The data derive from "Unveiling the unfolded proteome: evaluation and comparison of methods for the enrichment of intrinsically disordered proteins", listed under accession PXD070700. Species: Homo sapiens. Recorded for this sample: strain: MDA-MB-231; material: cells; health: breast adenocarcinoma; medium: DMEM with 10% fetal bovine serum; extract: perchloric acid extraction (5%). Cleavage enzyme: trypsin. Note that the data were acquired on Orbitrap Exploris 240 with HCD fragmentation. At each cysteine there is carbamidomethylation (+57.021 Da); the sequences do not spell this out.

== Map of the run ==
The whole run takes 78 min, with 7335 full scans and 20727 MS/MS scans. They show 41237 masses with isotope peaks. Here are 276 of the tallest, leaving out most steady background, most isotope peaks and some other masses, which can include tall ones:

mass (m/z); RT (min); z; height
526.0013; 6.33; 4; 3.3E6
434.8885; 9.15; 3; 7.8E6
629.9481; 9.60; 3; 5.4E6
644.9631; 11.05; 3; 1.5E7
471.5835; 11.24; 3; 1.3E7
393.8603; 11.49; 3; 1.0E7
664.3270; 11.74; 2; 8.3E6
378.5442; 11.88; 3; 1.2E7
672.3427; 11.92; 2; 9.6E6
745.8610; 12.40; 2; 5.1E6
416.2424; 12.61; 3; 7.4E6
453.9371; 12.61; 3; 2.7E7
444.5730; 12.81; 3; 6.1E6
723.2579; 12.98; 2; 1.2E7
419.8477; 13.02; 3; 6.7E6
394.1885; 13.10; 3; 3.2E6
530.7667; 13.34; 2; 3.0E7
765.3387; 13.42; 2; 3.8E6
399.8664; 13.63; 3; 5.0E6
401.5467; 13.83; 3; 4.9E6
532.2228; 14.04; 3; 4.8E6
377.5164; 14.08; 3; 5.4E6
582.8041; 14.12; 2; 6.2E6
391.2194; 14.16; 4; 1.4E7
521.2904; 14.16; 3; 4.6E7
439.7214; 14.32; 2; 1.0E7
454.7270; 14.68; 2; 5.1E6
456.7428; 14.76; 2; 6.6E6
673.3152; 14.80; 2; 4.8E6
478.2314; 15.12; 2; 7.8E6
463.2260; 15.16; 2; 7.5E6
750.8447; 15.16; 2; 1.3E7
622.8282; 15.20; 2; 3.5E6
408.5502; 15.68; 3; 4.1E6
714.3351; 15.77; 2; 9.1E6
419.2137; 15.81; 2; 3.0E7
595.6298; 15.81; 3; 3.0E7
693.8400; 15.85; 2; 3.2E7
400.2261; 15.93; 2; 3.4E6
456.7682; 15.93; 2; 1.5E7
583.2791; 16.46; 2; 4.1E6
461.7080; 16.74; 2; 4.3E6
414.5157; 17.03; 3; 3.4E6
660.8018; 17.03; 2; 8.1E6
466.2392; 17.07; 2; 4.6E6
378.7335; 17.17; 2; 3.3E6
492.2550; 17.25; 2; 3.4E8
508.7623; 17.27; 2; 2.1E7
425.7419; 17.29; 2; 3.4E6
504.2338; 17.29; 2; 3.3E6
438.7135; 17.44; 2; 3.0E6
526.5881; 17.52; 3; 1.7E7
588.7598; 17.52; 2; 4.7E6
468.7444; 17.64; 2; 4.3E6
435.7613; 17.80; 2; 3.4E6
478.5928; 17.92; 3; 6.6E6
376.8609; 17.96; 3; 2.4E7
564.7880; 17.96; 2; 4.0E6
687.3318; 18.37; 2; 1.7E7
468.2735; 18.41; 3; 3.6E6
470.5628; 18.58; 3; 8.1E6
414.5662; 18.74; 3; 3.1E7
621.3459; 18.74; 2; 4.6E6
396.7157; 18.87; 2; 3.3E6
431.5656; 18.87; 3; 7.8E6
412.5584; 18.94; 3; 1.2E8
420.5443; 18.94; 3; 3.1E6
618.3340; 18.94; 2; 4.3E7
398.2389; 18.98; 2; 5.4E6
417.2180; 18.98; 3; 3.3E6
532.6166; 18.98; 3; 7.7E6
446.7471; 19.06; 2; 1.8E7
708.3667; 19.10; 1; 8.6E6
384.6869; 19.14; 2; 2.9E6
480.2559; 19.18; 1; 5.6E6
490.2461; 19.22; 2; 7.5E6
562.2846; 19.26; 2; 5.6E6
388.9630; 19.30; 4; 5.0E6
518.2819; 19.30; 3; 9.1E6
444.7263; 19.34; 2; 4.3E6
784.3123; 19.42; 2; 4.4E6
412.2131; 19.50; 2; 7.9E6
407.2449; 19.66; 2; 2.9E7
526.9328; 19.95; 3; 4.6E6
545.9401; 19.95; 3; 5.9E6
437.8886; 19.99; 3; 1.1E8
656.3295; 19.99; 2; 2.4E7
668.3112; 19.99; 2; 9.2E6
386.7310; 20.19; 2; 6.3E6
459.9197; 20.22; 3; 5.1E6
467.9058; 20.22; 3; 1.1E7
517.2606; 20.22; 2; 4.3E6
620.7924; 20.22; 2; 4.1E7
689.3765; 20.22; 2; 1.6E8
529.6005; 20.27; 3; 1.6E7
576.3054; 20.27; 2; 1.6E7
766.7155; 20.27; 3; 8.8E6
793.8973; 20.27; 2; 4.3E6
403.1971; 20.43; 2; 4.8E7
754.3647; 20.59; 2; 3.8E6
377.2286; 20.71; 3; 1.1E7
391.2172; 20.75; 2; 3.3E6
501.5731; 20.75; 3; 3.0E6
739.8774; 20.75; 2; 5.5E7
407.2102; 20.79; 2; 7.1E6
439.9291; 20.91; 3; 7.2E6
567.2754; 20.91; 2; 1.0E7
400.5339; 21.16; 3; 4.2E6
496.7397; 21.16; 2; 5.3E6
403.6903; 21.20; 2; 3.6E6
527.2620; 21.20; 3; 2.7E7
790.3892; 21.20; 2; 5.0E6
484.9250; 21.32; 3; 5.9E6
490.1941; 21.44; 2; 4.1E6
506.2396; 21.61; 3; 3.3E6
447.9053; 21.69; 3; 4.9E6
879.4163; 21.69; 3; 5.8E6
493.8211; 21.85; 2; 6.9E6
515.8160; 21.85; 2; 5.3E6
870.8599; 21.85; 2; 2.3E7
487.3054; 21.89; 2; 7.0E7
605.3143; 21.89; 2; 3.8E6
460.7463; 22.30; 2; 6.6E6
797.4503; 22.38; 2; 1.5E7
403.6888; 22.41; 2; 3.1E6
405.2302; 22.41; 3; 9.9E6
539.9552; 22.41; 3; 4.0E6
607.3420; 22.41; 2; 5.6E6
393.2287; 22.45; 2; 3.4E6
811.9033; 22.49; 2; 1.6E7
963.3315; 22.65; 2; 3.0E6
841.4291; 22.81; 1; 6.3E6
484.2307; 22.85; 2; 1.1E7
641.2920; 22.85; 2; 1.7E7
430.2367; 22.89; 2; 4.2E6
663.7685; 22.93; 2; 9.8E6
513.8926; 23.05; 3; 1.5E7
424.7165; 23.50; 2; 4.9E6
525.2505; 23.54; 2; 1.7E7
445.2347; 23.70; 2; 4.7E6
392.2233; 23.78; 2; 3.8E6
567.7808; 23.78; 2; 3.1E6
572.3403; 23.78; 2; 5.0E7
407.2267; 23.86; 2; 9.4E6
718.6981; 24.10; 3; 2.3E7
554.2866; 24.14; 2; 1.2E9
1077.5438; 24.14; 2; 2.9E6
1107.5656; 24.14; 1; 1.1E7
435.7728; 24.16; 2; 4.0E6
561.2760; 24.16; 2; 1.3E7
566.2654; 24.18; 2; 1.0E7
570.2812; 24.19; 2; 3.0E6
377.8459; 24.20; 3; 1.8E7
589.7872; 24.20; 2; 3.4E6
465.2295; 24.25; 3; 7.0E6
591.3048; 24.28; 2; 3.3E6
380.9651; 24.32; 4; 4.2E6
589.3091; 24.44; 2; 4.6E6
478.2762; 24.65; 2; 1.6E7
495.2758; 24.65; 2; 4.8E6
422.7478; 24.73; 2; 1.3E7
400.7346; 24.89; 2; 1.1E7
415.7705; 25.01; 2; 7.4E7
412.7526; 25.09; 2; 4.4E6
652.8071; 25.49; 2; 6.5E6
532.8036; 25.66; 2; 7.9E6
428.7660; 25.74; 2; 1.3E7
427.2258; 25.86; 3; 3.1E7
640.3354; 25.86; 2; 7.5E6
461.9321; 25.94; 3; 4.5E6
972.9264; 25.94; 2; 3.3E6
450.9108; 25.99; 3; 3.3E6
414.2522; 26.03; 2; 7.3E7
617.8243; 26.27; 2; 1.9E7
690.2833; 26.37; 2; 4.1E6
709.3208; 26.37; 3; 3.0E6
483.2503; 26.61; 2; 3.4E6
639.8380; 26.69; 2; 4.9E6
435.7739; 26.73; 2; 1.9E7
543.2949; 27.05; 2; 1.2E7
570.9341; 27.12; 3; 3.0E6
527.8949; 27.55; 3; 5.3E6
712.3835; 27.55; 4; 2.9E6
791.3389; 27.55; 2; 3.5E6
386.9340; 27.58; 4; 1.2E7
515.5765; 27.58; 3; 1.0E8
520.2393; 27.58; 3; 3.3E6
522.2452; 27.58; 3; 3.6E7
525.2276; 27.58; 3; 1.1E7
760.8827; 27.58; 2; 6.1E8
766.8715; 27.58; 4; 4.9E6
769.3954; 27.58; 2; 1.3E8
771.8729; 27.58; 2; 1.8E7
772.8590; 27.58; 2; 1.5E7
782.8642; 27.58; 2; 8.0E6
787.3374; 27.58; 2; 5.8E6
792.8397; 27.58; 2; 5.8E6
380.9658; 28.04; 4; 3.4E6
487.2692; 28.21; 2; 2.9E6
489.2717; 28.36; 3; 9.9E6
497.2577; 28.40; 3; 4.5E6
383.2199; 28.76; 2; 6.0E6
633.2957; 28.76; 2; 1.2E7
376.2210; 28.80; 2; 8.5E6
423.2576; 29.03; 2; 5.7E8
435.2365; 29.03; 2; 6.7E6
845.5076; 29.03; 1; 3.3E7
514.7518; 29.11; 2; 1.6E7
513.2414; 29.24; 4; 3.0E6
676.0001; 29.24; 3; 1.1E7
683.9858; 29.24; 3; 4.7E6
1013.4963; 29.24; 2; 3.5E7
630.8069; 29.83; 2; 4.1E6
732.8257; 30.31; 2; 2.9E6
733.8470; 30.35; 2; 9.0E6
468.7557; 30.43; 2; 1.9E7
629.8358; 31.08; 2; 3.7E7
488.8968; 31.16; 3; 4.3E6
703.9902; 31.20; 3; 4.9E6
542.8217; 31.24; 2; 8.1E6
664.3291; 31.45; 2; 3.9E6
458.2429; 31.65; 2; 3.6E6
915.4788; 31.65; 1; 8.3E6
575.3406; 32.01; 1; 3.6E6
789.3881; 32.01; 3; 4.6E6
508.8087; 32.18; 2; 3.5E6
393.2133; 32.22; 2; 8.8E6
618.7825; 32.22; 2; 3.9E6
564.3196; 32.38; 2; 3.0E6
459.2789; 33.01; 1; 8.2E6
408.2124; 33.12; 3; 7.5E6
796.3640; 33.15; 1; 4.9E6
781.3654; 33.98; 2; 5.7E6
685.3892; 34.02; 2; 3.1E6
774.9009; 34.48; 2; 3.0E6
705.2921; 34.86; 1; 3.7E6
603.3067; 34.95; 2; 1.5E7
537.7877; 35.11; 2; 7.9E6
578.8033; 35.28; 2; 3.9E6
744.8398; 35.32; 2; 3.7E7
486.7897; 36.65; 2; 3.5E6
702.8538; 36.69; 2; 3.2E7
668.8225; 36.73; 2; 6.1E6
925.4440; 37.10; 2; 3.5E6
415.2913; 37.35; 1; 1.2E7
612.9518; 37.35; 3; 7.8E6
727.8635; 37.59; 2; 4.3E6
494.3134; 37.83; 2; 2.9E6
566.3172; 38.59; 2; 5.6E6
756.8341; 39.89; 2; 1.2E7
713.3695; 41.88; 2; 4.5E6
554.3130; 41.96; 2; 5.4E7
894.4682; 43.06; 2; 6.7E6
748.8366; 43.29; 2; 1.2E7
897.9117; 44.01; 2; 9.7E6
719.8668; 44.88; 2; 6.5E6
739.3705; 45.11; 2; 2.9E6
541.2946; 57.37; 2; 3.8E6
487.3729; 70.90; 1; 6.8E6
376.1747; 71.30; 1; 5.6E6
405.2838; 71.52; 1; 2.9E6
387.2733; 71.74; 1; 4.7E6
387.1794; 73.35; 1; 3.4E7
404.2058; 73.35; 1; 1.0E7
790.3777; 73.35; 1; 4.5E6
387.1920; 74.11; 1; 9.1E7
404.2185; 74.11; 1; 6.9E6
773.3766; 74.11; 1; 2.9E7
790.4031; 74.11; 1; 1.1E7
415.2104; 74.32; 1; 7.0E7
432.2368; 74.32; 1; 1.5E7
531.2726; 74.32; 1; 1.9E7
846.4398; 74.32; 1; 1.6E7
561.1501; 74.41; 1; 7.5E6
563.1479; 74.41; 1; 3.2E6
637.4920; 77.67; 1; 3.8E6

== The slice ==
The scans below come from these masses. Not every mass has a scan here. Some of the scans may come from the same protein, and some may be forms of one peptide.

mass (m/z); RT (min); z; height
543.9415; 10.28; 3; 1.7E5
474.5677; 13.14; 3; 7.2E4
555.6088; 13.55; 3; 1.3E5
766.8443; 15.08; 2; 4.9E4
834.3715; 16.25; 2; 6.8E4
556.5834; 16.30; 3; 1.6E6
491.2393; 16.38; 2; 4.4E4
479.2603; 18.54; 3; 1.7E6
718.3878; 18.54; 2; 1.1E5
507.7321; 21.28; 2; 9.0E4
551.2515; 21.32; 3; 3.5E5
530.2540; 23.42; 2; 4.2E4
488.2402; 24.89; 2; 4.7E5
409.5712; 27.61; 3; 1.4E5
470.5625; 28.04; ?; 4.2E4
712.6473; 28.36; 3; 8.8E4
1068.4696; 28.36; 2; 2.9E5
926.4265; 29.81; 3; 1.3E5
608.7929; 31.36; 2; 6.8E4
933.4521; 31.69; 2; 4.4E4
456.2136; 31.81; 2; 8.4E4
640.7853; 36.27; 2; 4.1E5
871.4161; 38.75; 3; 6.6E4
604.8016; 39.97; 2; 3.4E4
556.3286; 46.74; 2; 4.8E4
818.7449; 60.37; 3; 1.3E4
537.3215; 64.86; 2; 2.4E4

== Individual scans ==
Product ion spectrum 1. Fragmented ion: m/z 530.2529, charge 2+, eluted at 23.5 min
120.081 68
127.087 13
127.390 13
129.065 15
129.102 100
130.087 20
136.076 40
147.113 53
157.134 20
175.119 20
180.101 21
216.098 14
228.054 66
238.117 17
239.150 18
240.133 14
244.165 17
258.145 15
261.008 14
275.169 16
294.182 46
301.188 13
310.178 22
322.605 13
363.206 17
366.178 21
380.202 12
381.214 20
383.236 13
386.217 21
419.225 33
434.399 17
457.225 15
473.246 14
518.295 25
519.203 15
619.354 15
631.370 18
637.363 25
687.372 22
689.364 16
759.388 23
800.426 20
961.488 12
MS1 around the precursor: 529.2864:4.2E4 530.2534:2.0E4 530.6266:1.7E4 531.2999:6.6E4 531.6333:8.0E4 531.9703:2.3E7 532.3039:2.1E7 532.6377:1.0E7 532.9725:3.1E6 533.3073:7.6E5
Suggested sequence: none found

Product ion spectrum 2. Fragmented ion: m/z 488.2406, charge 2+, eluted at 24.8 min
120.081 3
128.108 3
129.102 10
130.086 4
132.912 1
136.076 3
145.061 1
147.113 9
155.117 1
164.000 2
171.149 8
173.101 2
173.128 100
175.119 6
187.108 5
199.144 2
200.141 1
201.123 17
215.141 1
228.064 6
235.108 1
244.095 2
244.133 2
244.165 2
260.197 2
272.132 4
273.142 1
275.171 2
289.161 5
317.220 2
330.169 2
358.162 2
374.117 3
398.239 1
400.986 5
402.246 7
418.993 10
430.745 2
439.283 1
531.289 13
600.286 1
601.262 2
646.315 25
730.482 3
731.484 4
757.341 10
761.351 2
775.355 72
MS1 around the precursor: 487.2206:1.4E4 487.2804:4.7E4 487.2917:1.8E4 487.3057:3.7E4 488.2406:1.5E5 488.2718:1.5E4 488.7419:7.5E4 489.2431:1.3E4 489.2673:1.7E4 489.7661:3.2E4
Suggested sequence: SIEDELNR [98%]
Source protein: NPC intracellular cholesterol transporter 1 (NPC1, O15118) (or a close relative)
Fragment assignments: a2+ (173.128), y1+ (175.119), b2+ (201.123), y2-NH3+ (272.132), y2+ (289.161), b3+ (330.169), IED internal (358.162), EDE internal (374.117), y3+ (402.246), y4+ (531.289), y5+ (646.315), y6-H2O+ (757.341), y6+ (775.355)

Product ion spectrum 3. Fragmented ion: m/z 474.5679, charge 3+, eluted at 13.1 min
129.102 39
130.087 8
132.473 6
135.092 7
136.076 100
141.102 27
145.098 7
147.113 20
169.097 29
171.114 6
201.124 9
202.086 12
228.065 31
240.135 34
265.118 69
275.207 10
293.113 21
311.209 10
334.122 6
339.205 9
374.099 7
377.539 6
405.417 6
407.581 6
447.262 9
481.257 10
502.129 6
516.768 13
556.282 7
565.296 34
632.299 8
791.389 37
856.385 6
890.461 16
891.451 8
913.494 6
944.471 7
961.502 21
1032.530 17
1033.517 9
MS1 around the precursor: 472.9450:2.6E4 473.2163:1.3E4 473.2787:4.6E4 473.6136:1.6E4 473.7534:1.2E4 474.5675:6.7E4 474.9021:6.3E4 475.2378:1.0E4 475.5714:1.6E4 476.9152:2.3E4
Suggested sequence: YEPAAVSEQGDKK [99%]
Source protein: Sodium/potassium-transporting ATPase subunit alpha-1 (ATP1A1, P05023)
Fragment assignments: y1-H2O+ (129.102), y1-NH3+ (130.087), imm. Y (136.076), PA-CO internal (141.102), y1+ (147.113), PA internal (169.097), AV internal (171.114), PAA internal (240.135), a2+ (265.118), y2+ (275.207), b2+ (293.113), PAAV internal (339.205), y4+ (447.262), y9++ (481.257), y10++ (516.768), y11-H2O++ (556.282), y11++ (565.296), y7+ (791.389), y8+ (890.461), y9-NH3+ (944.471), y9+ (961.502), y10+ (1032.530)

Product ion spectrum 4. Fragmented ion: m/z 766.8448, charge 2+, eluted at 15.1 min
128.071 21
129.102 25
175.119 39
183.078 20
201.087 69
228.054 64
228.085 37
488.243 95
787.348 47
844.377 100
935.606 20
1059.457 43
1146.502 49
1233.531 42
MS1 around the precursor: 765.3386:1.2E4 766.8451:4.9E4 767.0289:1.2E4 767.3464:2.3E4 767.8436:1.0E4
Suggested sequence: EAVSSSQGPSDPTDR [99%]
Source protein: Protein PMS2CL (PMS2CL, Q68D20)
Fragment assignments: y1+ (175.119), b2-H2O+ (183.078), b2+ (201.087), y4+ (488.243), y7+ (787.348), y8+ (844.377), y10+ (1059.457), y11+ (1146.502), y12+ (1233.531)

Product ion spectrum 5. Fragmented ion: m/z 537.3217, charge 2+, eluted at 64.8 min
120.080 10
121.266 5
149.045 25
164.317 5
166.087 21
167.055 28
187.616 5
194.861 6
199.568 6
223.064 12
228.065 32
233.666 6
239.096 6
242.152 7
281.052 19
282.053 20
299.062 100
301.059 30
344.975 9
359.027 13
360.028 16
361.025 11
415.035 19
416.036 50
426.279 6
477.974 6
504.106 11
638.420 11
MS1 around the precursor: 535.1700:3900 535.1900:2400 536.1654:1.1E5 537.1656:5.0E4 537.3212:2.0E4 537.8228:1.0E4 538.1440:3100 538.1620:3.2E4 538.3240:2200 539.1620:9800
Suggested sequence: QIIAVLAQAF [90%]
Source protein: Leukemia inhibitory factor (LIF, P15018)
Fragment assignments: imm. F (120.080), y1+ (166.087), b2+ (242.152), b4+ (426.279), b6+ (638.420)

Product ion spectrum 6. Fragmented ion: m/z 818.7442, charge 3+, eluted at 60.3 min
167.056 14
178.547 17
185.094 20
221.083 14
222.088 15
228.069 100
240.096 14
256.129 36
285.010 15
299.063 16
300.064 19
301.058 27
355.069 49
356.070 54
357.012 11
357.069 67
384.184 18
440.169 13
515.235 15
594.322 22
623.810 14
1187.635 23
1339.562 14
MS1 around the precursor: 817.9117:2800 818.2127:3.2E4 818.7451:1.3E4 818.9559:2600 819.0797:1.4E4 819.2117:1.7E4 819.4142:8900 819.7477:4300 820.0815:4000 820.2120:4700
Suggested sequence: (+42.01)-AAAAGAAAAAAAEGEAPAEM(+15.99)GALLLEK [60%]
Source protein: Histone-lysine N-methyltransferase EHMT2 (EHMT2, Q96KQ7), if the peptide is right
Fragment assignments: b2+ (185.094), b3+ (256.129), b5+ (384.184), y11++ (594.322), y11+ (1187.635)

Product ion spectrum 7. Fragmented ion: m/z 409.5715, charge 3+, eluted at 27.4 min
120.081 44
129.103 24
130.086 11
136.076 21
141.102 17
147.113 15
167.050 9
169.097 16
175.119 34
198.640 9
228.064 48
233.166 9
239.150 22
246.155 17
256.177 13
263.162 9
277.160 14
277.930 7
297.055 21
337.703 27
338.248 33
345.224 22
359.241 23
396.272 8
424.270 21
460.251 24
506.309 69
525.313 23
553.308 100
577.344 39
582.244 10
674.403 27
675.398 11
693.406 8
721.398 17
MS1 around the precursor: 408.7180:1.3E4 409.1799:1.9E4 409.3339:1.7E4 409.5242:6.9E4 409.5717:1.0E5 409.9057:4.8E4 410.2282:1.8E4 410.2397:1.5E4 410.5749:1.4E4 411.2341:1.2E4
Suggested sequence: VRPAEPAFLAR [99%]
Source protein: Uncharacterized protein KIAA1143 (KIAA1143, Q96AT1)
Fragment assignments: b2-NH3++ (120.081), PA-CO internal (141.102), PA internal (169.097), y1+ (175.119), b2-NH3+ (239.150), y2+ (246.155), b2+ (256.177), b5++ (277.160), y6++ (337.703), y3+ (359.241), a4+ (396.272), b4+ (424.270), y4+ (506.309), a5+ (525.313), b5+ (553.308), y5+ (577.344), y6+ (674.403), a7+ (693.406), b7+ (721.398)

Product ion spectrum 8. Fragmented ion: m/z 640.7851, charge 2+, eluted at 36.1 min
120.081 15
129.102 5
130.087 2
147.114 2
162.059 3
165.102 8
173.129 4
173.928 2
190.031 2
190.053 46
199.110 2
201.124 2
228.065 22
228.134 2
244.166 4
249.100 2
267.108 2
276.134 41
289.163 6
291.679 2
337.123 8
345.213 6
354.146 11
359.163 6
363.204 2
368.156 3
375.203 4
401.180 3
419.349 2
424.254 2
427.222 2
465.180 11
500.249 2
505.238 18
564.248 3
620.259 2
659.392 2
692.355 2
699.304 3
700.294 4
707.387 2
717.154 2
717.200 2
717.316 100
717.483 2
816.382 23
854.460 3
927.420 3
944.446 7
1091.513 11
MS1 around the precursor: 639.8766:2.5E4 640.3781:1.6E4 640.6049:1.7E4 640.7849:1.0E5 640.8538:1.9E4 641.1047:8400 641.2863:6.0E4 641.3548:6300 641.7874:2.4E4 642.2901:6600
Suggested sequence: (+42.01)-M(+15.99)FQVPDSEGGR [99%]
Source protein: Jupiter microtubule associated homolog 2 (JPT2, Q9H910)
Fragment assignments: imm. F (120.081), a1+ (162.059), b1+ (190.053), QV internal (228.134), FQ internal (276.134), y3+ (289.163), b2+ (337.123), y7++ (359.163), FQV internal (375.203), y4-NH3+ (401.180), b3+ (465.180), b4-CH4SO+ (500.249), y5+ (505.238), b4+ (564.248), y6+ (620.259), y7-H2O+ (699.304), y7-NH3+ (700.294), y7+ (717.316), y8+ (816.382), y9-NH3+ (927.420), y9+ (944.446), y10+ (1091.513)

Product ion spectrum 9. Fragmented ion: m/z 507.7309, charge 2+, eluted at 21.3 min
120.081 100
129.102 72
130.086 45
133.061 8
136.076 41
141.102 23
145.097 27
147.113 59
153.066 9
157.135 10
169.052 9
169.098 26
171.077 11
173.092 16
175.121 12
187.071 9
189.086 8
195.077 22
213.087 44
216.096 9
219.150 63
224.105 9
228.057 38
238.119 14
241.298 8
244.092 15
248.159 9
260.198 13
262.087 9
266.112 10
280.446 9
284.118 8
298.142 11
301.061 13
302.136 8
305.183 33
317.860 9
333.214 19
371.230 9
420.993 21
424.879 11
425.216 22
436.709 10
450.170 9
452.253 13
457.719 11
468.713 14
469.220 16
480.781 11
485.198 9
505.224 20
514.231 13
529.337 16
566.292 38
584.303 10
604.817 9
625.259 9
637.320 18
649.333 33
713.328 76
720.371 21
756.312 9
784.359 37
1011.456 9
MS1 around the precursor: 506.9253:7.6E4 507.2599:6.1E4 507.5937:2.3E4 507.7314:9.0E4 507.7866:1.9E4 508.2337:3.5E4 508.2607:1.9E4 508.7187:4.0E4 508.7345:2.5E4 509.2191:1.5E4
Suggested sequence: (+42.01)-STAM(+15.99)NFGTK [99%]
Source protein: Cytochrome c oxidase assembly protein COX19 (COX19, Q49B96)
Fragment assignments: imm. F (120.081), y1-H2O+ (129.102), y1-NH3+ (130.086), y1+ (147.113), b2-H2O+ (213.087), y2+ (248.159), b3+ (302.136), y3+ (305.183), y4+ (452.253), y5+ (566.292), y6-CH4SO+ (649.333), y6+ (713.328), y7-CH4SO+ (720.371), y7+ (784.359)

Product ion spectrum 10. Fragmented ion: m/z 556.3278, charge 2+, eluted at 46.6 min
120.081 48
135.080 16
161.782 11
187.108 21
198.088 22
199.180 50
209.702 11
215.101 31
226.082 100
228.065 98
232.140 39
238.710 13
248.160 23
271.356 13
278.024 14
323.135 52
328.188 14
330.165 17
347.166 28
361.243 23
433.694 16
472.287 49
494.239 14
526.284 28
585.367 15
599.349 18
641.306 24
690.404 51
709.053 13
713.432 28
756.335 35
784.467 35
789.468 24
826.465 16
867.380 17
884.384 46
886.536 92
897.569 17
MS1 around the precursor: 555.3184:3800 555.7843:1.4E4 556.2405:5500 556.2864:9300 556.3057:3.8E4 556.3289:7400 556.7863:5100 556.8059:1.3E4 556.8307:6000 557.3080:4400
Suggested sequence: DVLAQLPSLR [99%]
Source protein: Trophoblast glycoprotein (TPBG, Q13641)
Fragment assignments: a2+ (187.108), b2+ (215.101), b3+ (328.188), y4+ (472.287), y5+ (585.367), y6+ (713.432), y7+ (784.467), y8+ (897.569)

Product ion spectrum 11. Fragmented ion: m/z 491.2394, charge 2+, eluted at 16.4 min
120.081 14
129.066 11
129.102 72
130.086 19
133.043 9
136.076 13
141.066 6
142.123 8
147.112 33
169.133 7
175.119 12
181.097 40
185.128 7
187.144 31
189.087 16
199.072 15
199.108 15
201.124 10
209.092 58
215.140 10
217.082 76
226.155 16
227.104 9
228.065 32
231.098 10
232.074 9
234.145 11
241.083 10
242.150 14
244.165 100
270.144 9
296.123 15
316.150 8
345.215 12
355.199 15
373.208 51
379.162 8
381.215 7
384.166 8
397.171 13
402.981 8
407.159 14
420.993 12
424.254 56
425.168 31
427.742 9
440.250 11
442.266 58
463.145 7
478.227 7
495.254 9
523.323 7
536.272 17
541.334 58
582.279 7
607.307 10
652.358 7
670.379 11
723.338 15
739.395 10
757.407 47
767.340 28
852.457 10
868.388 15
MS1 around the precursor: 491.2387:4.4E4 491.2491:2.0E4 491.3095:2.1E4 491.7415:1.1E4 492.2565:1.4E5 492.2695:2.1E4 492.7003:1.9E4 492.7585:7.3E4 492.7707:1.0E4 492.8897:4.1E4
Suggested sequence: LTCAYPEK [95%]
Source protein: Trophoblast glycoprotein (TPBG, Q13641)
Fragment assignments: y1-H2O+ (129.102), y1-NH3+ (130.086), imm. C(cam) (133.043), imm. Y (136.076), y1+ (147.112), a2+ (187.144), b2+ (215.140), y3-H2O+ (355.199), y3+ (373.208), y4+ (536.272), y5+ (607.307), y6+ (767.340), y7+ (868.388)

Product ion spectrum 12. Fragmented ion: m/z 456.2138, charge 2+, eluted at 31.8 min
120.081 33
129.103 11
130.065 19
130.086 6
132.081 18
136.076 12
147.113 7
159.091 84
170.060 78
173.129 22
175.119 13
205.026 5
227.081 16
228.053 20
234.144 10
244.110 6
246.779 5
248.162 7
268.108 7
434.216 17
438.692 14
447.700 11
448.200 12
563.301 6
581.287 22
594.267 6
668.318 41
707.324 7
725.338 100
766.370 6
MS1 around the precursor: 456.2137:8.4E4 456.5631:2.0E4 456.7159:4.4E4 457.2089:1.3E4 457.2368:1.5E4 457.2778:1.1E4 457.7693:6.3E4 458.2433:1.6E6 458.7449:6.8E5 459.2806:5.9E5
Suggested sequence: WGSFCVR [99%]
Source protein: NPC intracellular cholesterol transporter 1 (NPC1, O15118)
Fragment assignments: imm. F (120.081), imm. W (159.091), y1+ (175.119), b2+ (244.110), y3+ (434.216), prec-NH3++ (447.700), y4+ (581.287), y5+ (668.318), y6-H2O+ (707.324), y6+ (725.338)

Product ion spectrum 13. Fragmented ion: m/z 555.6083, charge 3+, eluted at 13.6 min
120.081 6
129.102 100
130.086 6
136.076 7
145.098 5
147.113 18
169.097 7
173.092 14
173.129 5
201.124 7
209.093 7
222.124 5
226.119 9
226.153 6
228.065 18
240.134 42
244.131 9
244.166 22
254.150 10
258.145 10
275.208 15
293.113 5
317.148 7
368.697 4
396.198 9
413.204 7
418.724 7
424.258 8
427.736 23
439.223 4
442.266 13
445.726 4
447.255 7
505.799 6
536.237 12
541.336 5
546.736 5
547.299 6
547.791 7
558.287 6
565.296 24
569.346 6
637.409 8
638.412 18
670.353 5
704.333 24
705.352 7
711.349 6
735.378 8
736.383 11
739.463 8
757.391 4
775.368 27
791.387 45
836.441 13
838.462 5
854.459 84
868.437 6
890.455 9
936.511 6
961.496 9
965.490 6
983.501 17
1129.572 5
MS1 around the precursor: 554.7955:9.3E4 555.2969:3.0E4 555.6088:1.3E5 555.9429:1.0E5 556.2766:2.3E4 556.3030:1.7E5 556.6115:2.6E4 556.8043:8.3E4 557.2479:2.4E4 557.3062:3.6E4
Compared with scan 3, the neutral mass is about 243.12 Da heavier. Recurring here: scan 3's y1+, y2+, y4+, y7+, y8+, y9+ and y11++. Moved by the same mass: scan 3's b2+ to 536.237 (b4+ here).
Suggested sequence: DKYEPAAVSEQGDKK [99%]
Source protein: Sodium/potassium-transporting ATPase subunit alpha-1 (ATP1A1, P05023)
Fragment assignments: y1-H2O+ (129.102), y1-NH3+ (130.086), imm. Y (136.076), y1+ (147.113), b2-H2O+ (226.119), PAA internal (240.134), b2+ (244.131), AVS internal (258.145), y2+ (275.208), b5++ (317.148), y7++ (396.198), y8++ (445.726), y4+ (447.255), b4+ (536.237), y5-NH3+ (558.287), y11++ (565.296), b6+ (704.333), y13++ (711.349), b7+ (775.368), y7+ (791.387), y8+ (890.455), y9+ (961.496), y11+ (1129.572)

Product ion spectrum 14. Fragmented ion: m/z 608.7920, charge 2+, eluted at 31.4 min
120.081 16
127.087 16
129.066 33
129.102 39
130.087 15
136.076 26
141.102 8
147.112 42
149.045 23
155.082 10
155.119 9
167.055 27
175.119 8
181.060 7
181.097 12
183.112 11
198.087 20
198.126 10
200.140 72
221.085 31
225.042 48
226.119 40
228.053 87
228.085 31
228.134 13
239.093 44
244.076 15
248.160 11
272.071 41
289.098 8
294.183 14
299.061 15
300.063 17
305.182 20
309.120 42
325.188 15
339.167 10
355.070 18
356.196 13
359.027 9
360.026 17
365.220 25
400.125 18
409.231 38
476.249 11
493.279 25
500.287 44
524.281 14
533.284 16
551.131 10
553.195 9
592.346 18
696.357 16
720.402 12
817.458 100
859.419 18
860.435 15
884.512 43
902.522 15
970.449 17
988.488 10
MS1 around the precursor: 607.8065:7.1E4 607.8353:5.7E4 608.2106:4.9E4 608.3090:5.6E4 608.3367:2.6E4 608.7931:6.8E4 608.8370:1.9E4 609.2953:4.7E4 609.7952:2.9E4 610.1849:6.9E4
Suggested sequence: (-17.03)-QCQPQVQAFK [99%]
Source protein: Cytochrome c oxidase assembly factor 4 homolog, mitochondrial (COA4, Q9NYJ1)
Fragment assignments: imm. F (120.081), y1-H2O+ (129.102), y1-NH3+ (130.087), y1+ (147.112), a2+ (244.076), b2+ (272.071), y2+ (294.183), PQV internal (325.188), QVQ internal (356.196), y3+ (365.220), b3+ (400.125), y7++ (409.231), y4-NH3+ (476.249), y4+ (493.279), PQVQA internal (524.281), y5+ (592.346), y6+ (720.402), y7+ (817.458)

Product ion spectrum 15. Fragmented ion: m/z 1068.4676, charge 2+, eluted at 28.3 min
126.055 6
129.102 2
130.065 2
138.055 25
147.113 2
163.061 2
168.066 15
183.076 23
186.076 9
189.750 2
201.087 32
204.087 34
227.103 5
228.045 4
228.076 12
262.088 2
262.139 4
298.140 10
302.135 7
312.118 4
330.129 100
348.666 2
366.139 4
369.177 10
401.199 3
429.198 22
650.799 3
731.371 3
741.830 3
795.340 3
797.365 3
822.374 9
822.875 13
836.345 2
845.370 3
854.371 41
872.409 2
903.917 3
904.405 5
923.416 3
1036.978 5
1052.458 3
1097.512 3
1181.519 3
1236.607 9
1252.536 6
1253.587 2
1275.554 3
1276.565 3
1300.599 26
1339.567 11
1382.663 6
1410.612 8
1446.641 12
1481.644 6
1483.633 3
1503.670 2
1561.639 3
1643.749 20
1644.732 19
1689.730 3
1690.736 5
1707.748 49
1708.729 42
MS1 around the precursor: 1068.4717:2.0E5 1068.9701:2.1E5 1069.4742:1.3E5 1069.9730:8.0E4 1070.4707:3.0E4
Suggested sequence: (+42.01)-SAEVPEAASAEEQKEM(+15.99)EDK [99%]
Source protein: cAMP-regulated phosphoprotein 19 (ARPP19, P56211)
Fragment assignments: y1-H2O+ (129.102), y1+ (147.113), b2-H2O+ (183.076), b2+ (201.087), PE internal (227.103), y2+ (262.139), PEA internal (298.140), a3+ (302.135), b3-H2O+ (312.118), b3+ (330.129), PEAA internal (369.177), b4+ (429.198), b8+ (797.365), y15-CH4SO++ (822.374), y15-CH4SO++ isotope (822.875), y15-H2O++ (845.370), y15++ (854.371), y7+ (923.416), y8+ (1052.458), y10+ (1252.536), y11+ (1339.567), y12+ (1410.612), y13+ (1481.644), y15-CH4SO+ (1643.749), y15-H2O+ (1689.730), y15-H2O+ isotope (1690.736), y15+ (1707.748)

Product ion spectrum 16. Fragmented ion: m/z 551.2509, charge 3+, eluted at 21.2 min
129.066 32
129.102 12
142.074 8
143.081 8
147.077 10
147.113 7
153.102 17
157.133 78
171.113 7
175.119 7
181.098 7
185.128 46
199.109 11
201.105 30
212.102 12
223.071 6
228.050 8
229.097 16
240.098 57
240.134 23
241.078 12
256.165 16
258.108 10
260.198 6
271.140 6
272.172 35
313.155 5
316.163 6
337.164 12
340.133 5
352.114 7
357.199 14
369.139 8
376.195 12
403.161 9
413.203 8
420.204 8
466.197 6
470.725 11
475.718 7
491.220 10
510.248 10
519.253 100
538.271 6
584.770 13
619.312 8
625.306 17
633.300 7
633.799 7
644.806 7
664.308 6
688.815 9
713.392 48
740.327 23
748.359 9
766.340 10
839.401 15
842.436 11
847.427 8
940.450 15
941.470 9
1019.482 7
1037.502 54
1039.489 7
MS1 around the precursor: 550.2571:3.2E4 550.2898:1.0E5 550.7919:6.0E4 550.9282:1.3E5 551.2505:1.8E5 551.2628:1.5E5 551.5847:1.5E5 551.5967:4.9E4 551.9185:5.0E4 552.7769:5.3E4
Suggested sequence: EQEPMPTVDSHEPR [99%]
Source protein: Jupiter microtubule associated homolog 2 (JPT2, Q9H910)
Fragment assignments: PT-CO internal (171.113), y1+ (175.119), PT-H2O internal (181.098), PT internal (199.109), b2-H2O+ (240.098), b2-NH3+ (241.078), b2+ (258.108), y2+ (272.172), y5++ (313.155), b3-H2O+ (369.139), PTVD internal (413.203), y7++ (420.204), b4-H2O+ (466.197), y8++ (470.725), y9-H2O++ (510.248), y9++ (519.253), y4+ (538.271), y10++ (584.770), y5+ (625.306), y11++ (633.300), y11++ isotope (633.799), y12-H2O++ (688.815), y6+ (740.327), y7+ (839.401), y8+ (940.450), y9-H2O+ (1019.482), y9+ (1037.502)

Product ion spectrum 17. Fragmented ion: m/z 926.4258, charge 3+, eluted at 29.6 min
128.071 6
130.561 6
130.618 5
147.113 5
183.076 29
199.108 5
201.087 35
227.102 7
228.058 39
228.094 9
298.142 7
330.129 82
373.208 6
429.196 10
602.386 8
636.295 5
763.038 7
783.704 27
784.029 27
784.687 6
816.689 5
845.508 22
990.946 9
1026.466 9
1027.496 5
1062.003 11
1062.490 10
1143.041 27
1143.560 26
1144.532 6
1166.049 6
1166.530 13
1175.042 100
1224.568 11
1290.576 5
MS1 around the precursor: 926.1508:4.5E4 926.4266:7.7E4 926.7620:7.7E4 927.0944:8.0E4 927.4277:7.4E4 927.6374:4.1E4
Against scan 15, the neutral mass is about 641.33 Da heavier. The peaks in common include that scan's b2+, b3+, b4+ and y1+. Shifted by that mass, divided by the ion's charge: scan 15's y15++ to 1175.042 (y21++ here).
Suggested sequence: (+42.01)-SAEVPEAASAEEQKEM(+15.99)EDKVTSPEK [90%]
Source protein: cAMP-regulated phosphoprotein 19 (ARPP19, P56211)
Fragment assignments: y1+ (147.113), b2-H2O+ (183.076), PE-CO internal (199.108), b2+ (201.087), PE internal (227.102), PEA internal (298.142), b3+ (330.129), y3+ (373.208), b4+ (429.196), y17++ (990.946), y18++ (1026.466), y19++ (1062.003), y21-CH4SO++ (1143.041), y21-H2O++ (1166.049), y21-NH3++ (1166.530), y21++ (1175.042), y22++ (1224.568), y11-H2O+ (1290.576)

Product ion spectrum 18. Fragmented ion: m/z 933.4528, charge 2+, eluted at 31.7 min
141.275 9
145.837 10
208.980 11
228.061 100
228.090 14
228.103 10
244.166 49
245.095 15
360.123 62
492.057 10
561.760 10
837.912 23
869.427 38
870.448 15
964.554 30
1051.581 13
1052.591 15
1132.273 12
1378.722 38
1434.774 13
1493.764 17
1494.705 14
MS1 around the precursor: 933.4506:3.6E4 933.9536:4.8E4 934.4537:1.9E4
Suggested sequence: GAPM(+15.99)DPTESPAAPEAALPK [90%]
Source protein: Cyclic GMP-AMP synthase (CGAS, Q8N884)
Fragment assignments: y2+ (244.166), PM(+15.99)D internal (360.123), y17++ (869.427), y10+ (964.554), y11+ (1051.581), y11+ isotope (1052.591), y14+ (1378.722), y15+ (1493.764)

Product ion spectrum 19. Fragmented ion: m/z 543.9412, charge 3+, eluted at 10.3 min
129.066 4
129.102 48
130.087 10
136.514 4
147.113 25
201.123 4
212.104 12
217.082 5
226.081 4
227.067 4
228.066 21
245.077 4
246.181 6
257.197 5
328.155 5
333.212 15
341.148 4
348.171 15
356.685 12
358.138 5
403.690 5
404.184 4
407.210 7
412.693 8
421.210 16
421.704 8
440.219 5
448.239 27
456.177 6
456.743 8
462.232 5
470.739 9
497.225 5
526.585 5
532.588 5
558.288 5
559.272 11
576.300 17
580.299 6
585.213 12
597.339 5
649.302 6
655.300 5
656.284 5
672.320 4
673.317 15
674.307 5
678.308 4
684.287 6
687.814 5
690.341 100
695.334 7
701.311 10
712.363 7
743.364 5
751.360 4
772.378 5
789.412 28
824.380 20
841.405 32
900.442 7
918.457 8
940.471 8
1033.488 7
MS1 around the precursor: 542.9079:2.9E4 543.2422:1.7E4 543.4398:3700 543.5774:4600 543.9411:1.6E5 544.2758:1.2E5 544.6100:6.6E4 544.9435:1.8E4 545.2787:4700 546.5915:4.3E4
Suggested sequence: KKPNEDEVNQDSVK [99%]
Source protein: Uncharacterized protein KIAA1143 (KIAA1143, Q96AT1)
Fragment assignments: b2++ (129.102), y1-NH3+ (130.087), y1+ (147.113), PN internal (212.104), ED-CO internal (217.082), ED-H2O internal (227.067), ED internal (245.077), y2+ (246.181), b2+ (257.197), y3+ (333.212), PNE internal (341.148), b6-NH3++ (348.171), b6++ (356.685), NQD internal (358.138), b7-NH3++ (412.693), b7++ (421.210), y4+ (448.239), b8-NH3++ (462.232), b8++ (470.739), y5-H2O+ (558.288), y5-NH3+ (559.272), y5+ (576.300), PNEDE internal (585.213), b5+ (597.339), b11++ (649.302), y6-NH3+ (673.317), y12-H2O++ (678.308), PNEDEV internal (684.287), y6+ (690.341), b6-NH3+ (695.334), b6+ (712.363), y13++ (751.360), y7-NH3+ (772.378), y7+ (789.412), b7-NH3+ (824.380), b7+ (841.405), y8-H2O+ (900.442), y8+ (918.457), b8+ (940.471), y9+ (1033.488)

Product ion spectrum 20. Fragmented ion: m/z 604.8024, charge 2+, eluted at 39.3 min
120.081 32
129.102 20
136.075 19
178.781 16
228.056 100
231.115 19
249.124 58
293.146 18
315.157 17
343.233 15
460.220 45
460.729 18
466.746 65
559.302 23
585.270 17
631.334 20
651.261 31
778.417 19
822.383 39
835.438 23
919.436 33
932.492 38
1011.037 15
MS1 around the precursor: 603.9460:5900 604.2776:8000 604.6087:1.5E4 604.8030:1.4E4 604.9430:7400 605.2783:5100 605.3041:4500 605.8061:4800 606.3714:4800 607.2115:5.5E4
Suggested sequence: EFPGFLENQK [90%]
Source protein: Protein S100-A10 (S100A10, P60903)
Fragment assignments: imm. F (120.081), y1-H2O+ (129.102), a2+ (249.124), y8++ (466.746), y6+ (778.417), y7+ (835.438), y8+ (932.492)

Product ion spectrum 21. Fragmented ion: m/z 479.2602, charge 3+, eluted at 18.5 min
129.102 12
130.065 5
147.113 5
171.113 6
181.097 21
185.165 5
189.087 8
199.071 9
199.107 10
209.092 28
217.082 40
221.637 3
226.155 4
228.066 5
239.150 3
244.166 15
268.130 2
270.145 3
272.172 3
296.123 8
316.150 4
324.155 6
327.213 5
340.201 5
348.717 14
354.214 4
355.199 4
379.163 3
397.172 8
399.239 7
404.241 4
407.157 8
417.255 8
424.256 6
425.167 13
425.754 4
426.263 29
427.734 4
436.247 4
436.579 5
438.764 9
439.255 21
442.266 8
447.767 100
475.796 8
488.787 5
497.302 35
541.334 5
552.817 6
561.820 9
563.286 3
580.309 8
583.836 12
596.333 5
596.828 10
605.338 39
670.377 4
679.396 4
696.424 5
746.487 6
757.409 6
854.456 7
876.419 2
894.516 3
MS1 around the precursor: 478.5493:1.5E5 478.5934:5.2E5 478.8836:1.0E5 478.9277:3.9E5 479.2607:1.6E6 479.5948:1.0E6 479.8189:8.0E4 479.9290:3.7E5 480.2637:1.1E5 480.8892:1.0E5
Suggested sequence: EPSEVPTPK(+43.01)RPR [85%]
Source protein: High mobility group protein HMG-I/HMG-Y (HMGA1, P17096)
Fragment assignments: SE-CO internal (189.087), SE-H2O internal (199.071), a2+ (199.107), b2-H2O+ (209.092), SE internal (217.082), y2+ (272.172), b3-H2O+ (296.123), SEV internal (316.150), y5-NH3++ (340.201), y5++ (348.717), y6++ (399.239), b4-H2O+ (425.167), y11+++ (436.247), y11+++ isotope (436.579), y7-H2O++ (438.764), y7-NH3++ (439.255), y7++ (447.767), y8-NH3++ (488.787), y8++ (497.302), y9-H2O++ (552.817), y9++ (561.820), y10-H2O++ (596.333), y10-NH3++ (596.828), y10++ (605.338), y5-NH3+ (679.396), y5+ (696.424), y7+ (894.516)

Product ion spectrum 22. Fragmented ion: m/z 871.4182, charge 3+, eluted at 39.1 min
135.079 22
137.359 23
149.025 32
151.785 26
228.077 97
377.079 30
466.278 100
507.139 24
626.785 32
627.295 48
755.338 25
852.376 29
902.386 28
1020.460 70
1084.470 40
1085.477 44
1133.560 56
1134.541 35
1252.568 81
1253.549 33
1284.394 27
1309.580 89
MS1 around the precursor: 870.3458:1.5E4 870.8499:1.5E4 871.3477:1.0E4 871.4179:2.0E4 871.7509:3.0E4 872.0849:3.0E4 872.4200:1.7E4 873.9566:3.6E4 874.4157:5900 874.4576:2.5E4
Suggested sequence: APESPPSADPALVAGPAEEAECPPPR [90%]
Source protein: DNA-directed RNA polymerase II subunit GRINL1A, isoforms 4/5 (POLR2M, Q6EEV4)
Fragment assignments: y4+ (466.278), y11++ (626.785), y6+ (755.338), b9+ (852.376), b11+ (1020.460), y9+ (1084.470), y9+ isotope (1085.477), b12+ (1133.560), y11+ (1252.568), y12+ (1309.580)

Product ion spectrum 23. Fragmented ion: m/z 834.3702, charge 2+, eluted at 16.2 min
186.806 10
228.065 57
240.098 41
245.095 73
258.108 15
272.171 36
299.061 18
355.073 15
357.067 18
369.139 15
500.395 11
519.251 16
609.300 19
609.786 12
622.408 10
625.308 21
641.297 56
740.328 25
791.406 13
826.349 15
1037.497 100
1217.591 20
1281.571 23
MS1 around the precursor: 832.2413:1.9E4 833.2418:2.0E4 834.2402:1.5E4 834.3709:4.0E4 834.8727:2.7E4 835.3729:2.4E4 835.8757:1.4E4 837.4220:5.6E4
Compared with scan 16, the neutral mass is about 15.99 Da heavier. Recurring here: scan 16's b2+, y2+, y5+, y6+, y9+ and y9++. Shifted by that mass, divided by the ion's charge: scan 16's y11++ to 641.297.
Suggested sequence: EQEPM(+15.99)PTVDSHEPR [90%]
Source protein: Jupiter microtubule associated homolog 2 (JPT2, Q9H910)
Fragment assignments: b2-H2O+ (240.098), PM(+15.99) internal (245.095), b2+ (258.108), y2+ (272.171), b3-H2O+ (369.139), y9++ (519.251), y11-CH4SO++ (609.300), y5+ (625.308), y11++ (641.297), y6+ (740.328), y9+ (1037.497), y11-CH4SO+ (1217.591), y11+ (1281.571)

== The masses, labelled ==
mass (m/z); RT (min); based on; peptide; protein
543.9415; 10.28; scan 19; KKPNEDEVNQDSVK; KIAA1143
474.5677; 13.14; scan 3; YEPAAVSEQGDKK; ATP1A1
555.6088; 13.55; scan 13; DKYEPAAVSEQGDKK; ATP1A1
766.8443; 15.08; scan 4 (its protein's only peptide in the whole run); EAVSSSQGPSDPTDR; PMS2CL (rests on one peptide)
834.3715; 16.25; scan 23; EQEPM(+15.99)PTVDSHEPR; JPT2
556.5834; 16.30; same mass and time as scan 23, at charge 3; EQEPM(+15.99)PTVDSHEPR; JPT2
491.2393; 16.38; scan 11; LTCAYPEK; TPBG
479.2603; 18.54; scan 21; EPSEVPTPK(+43.01)RPR; HMGA1
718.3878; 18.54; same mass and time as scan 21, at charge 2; EPSEVPTPK(+43.01)RPR; HMGA1
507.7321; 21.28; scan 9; (+42.01)-STAM(+15.99)NFGTK; COX19
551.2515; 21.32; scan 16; EQEPMPTVDSHEPR; JPT2
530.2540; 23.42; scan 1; unassigned; -
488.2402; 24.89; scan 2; SIEDELNR; NPC1 (or a close relative)
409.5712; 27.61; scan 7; VRPAEPAFLAR; KIAA1143
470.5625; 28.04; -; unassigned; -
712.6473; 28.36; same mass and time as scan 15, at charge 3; (+42.01)-SAEVPEAASAEEQKEM(+15.99)EDK; ARPP19
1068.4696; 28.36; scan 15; (+42.01)-SAEVPEAASAEEQKEM(+15.99)EDK; ARPP19
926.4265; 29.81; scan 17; (+42.01)-SAEVPEAASAEEQKEM(+15.99)EDKVTSPEK; ARPP19
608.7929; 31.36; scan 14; (-17.03)-QCQPQVQAFK; COA4
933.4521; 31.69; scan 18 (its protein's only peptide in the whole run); GAPM(+15.99)DPTESPAAPEAALPK; CGAS (rests on one peptide)
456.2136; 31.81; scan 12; WGSFCVR; NPC1
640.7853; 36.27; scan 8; (+42.01)-M(+15.99)FQVPDSEGGR; JPT2
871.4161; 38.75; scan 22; APESPPSADPALVAGPAEEAECPPPR; POLR2M
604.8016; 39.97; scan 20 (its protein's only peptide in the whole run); EFPGFLENQK; S100A10 (rests on one peptide)
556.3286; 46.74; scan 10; DVLAQLPSLR; TPBG
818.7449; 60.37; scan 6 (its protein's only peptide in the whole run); (+42.01)-AAAAGAAAAAAAEGEAPAEM(+15.99)GALLLEK (uncertain); EHMT2, if the peptide is right (rests on one peptide)
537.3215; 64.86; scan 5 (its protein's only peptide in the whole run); QIIAVLAQAF; LIF (rests on one peptide)

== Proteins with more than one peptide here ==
- Scans 2 and 12: 2 peptides of NPC intracellular cholesterol transporter 1 (NPC1, O15118). These scans cover residues 342-348 and 608-615 of its 1278 residues. 1 of the peptides could also come from a close relative.
- Scans 3 and 13: 2 peptides of Sodium/potassium-transporting ATPase subunit alpha-1 (ATP1A1, P05023). These scans cover residues 8-22 of its 1023 residues.
- Scans 7 and 19: 2 peptides of Uncharacterized protein KIAA1143 (KIAA1143, Q96AT1). These scans cover residues 10-20 and 119-132 of its 154 residues.
- Scans 8, 16 and 23: 2 peptides of Jupiter microtubule associated homolog 2 (JPT2, Q9H910). These scans cover residues 1-11 and 153-166 of its 190 residues.
- Scans 10 and 11: 2 peptides of Trophoblast glycoprotein (TPBG, Q13641). These scans cover residues 228-237 and 321-328 of its 420 residues.
- Scans 15 and 17: 2 peptides of cAMP-regulated phosphoprotein 19 (ARPP19, P56211). These scans cover residues 2-26 of its 112 residues.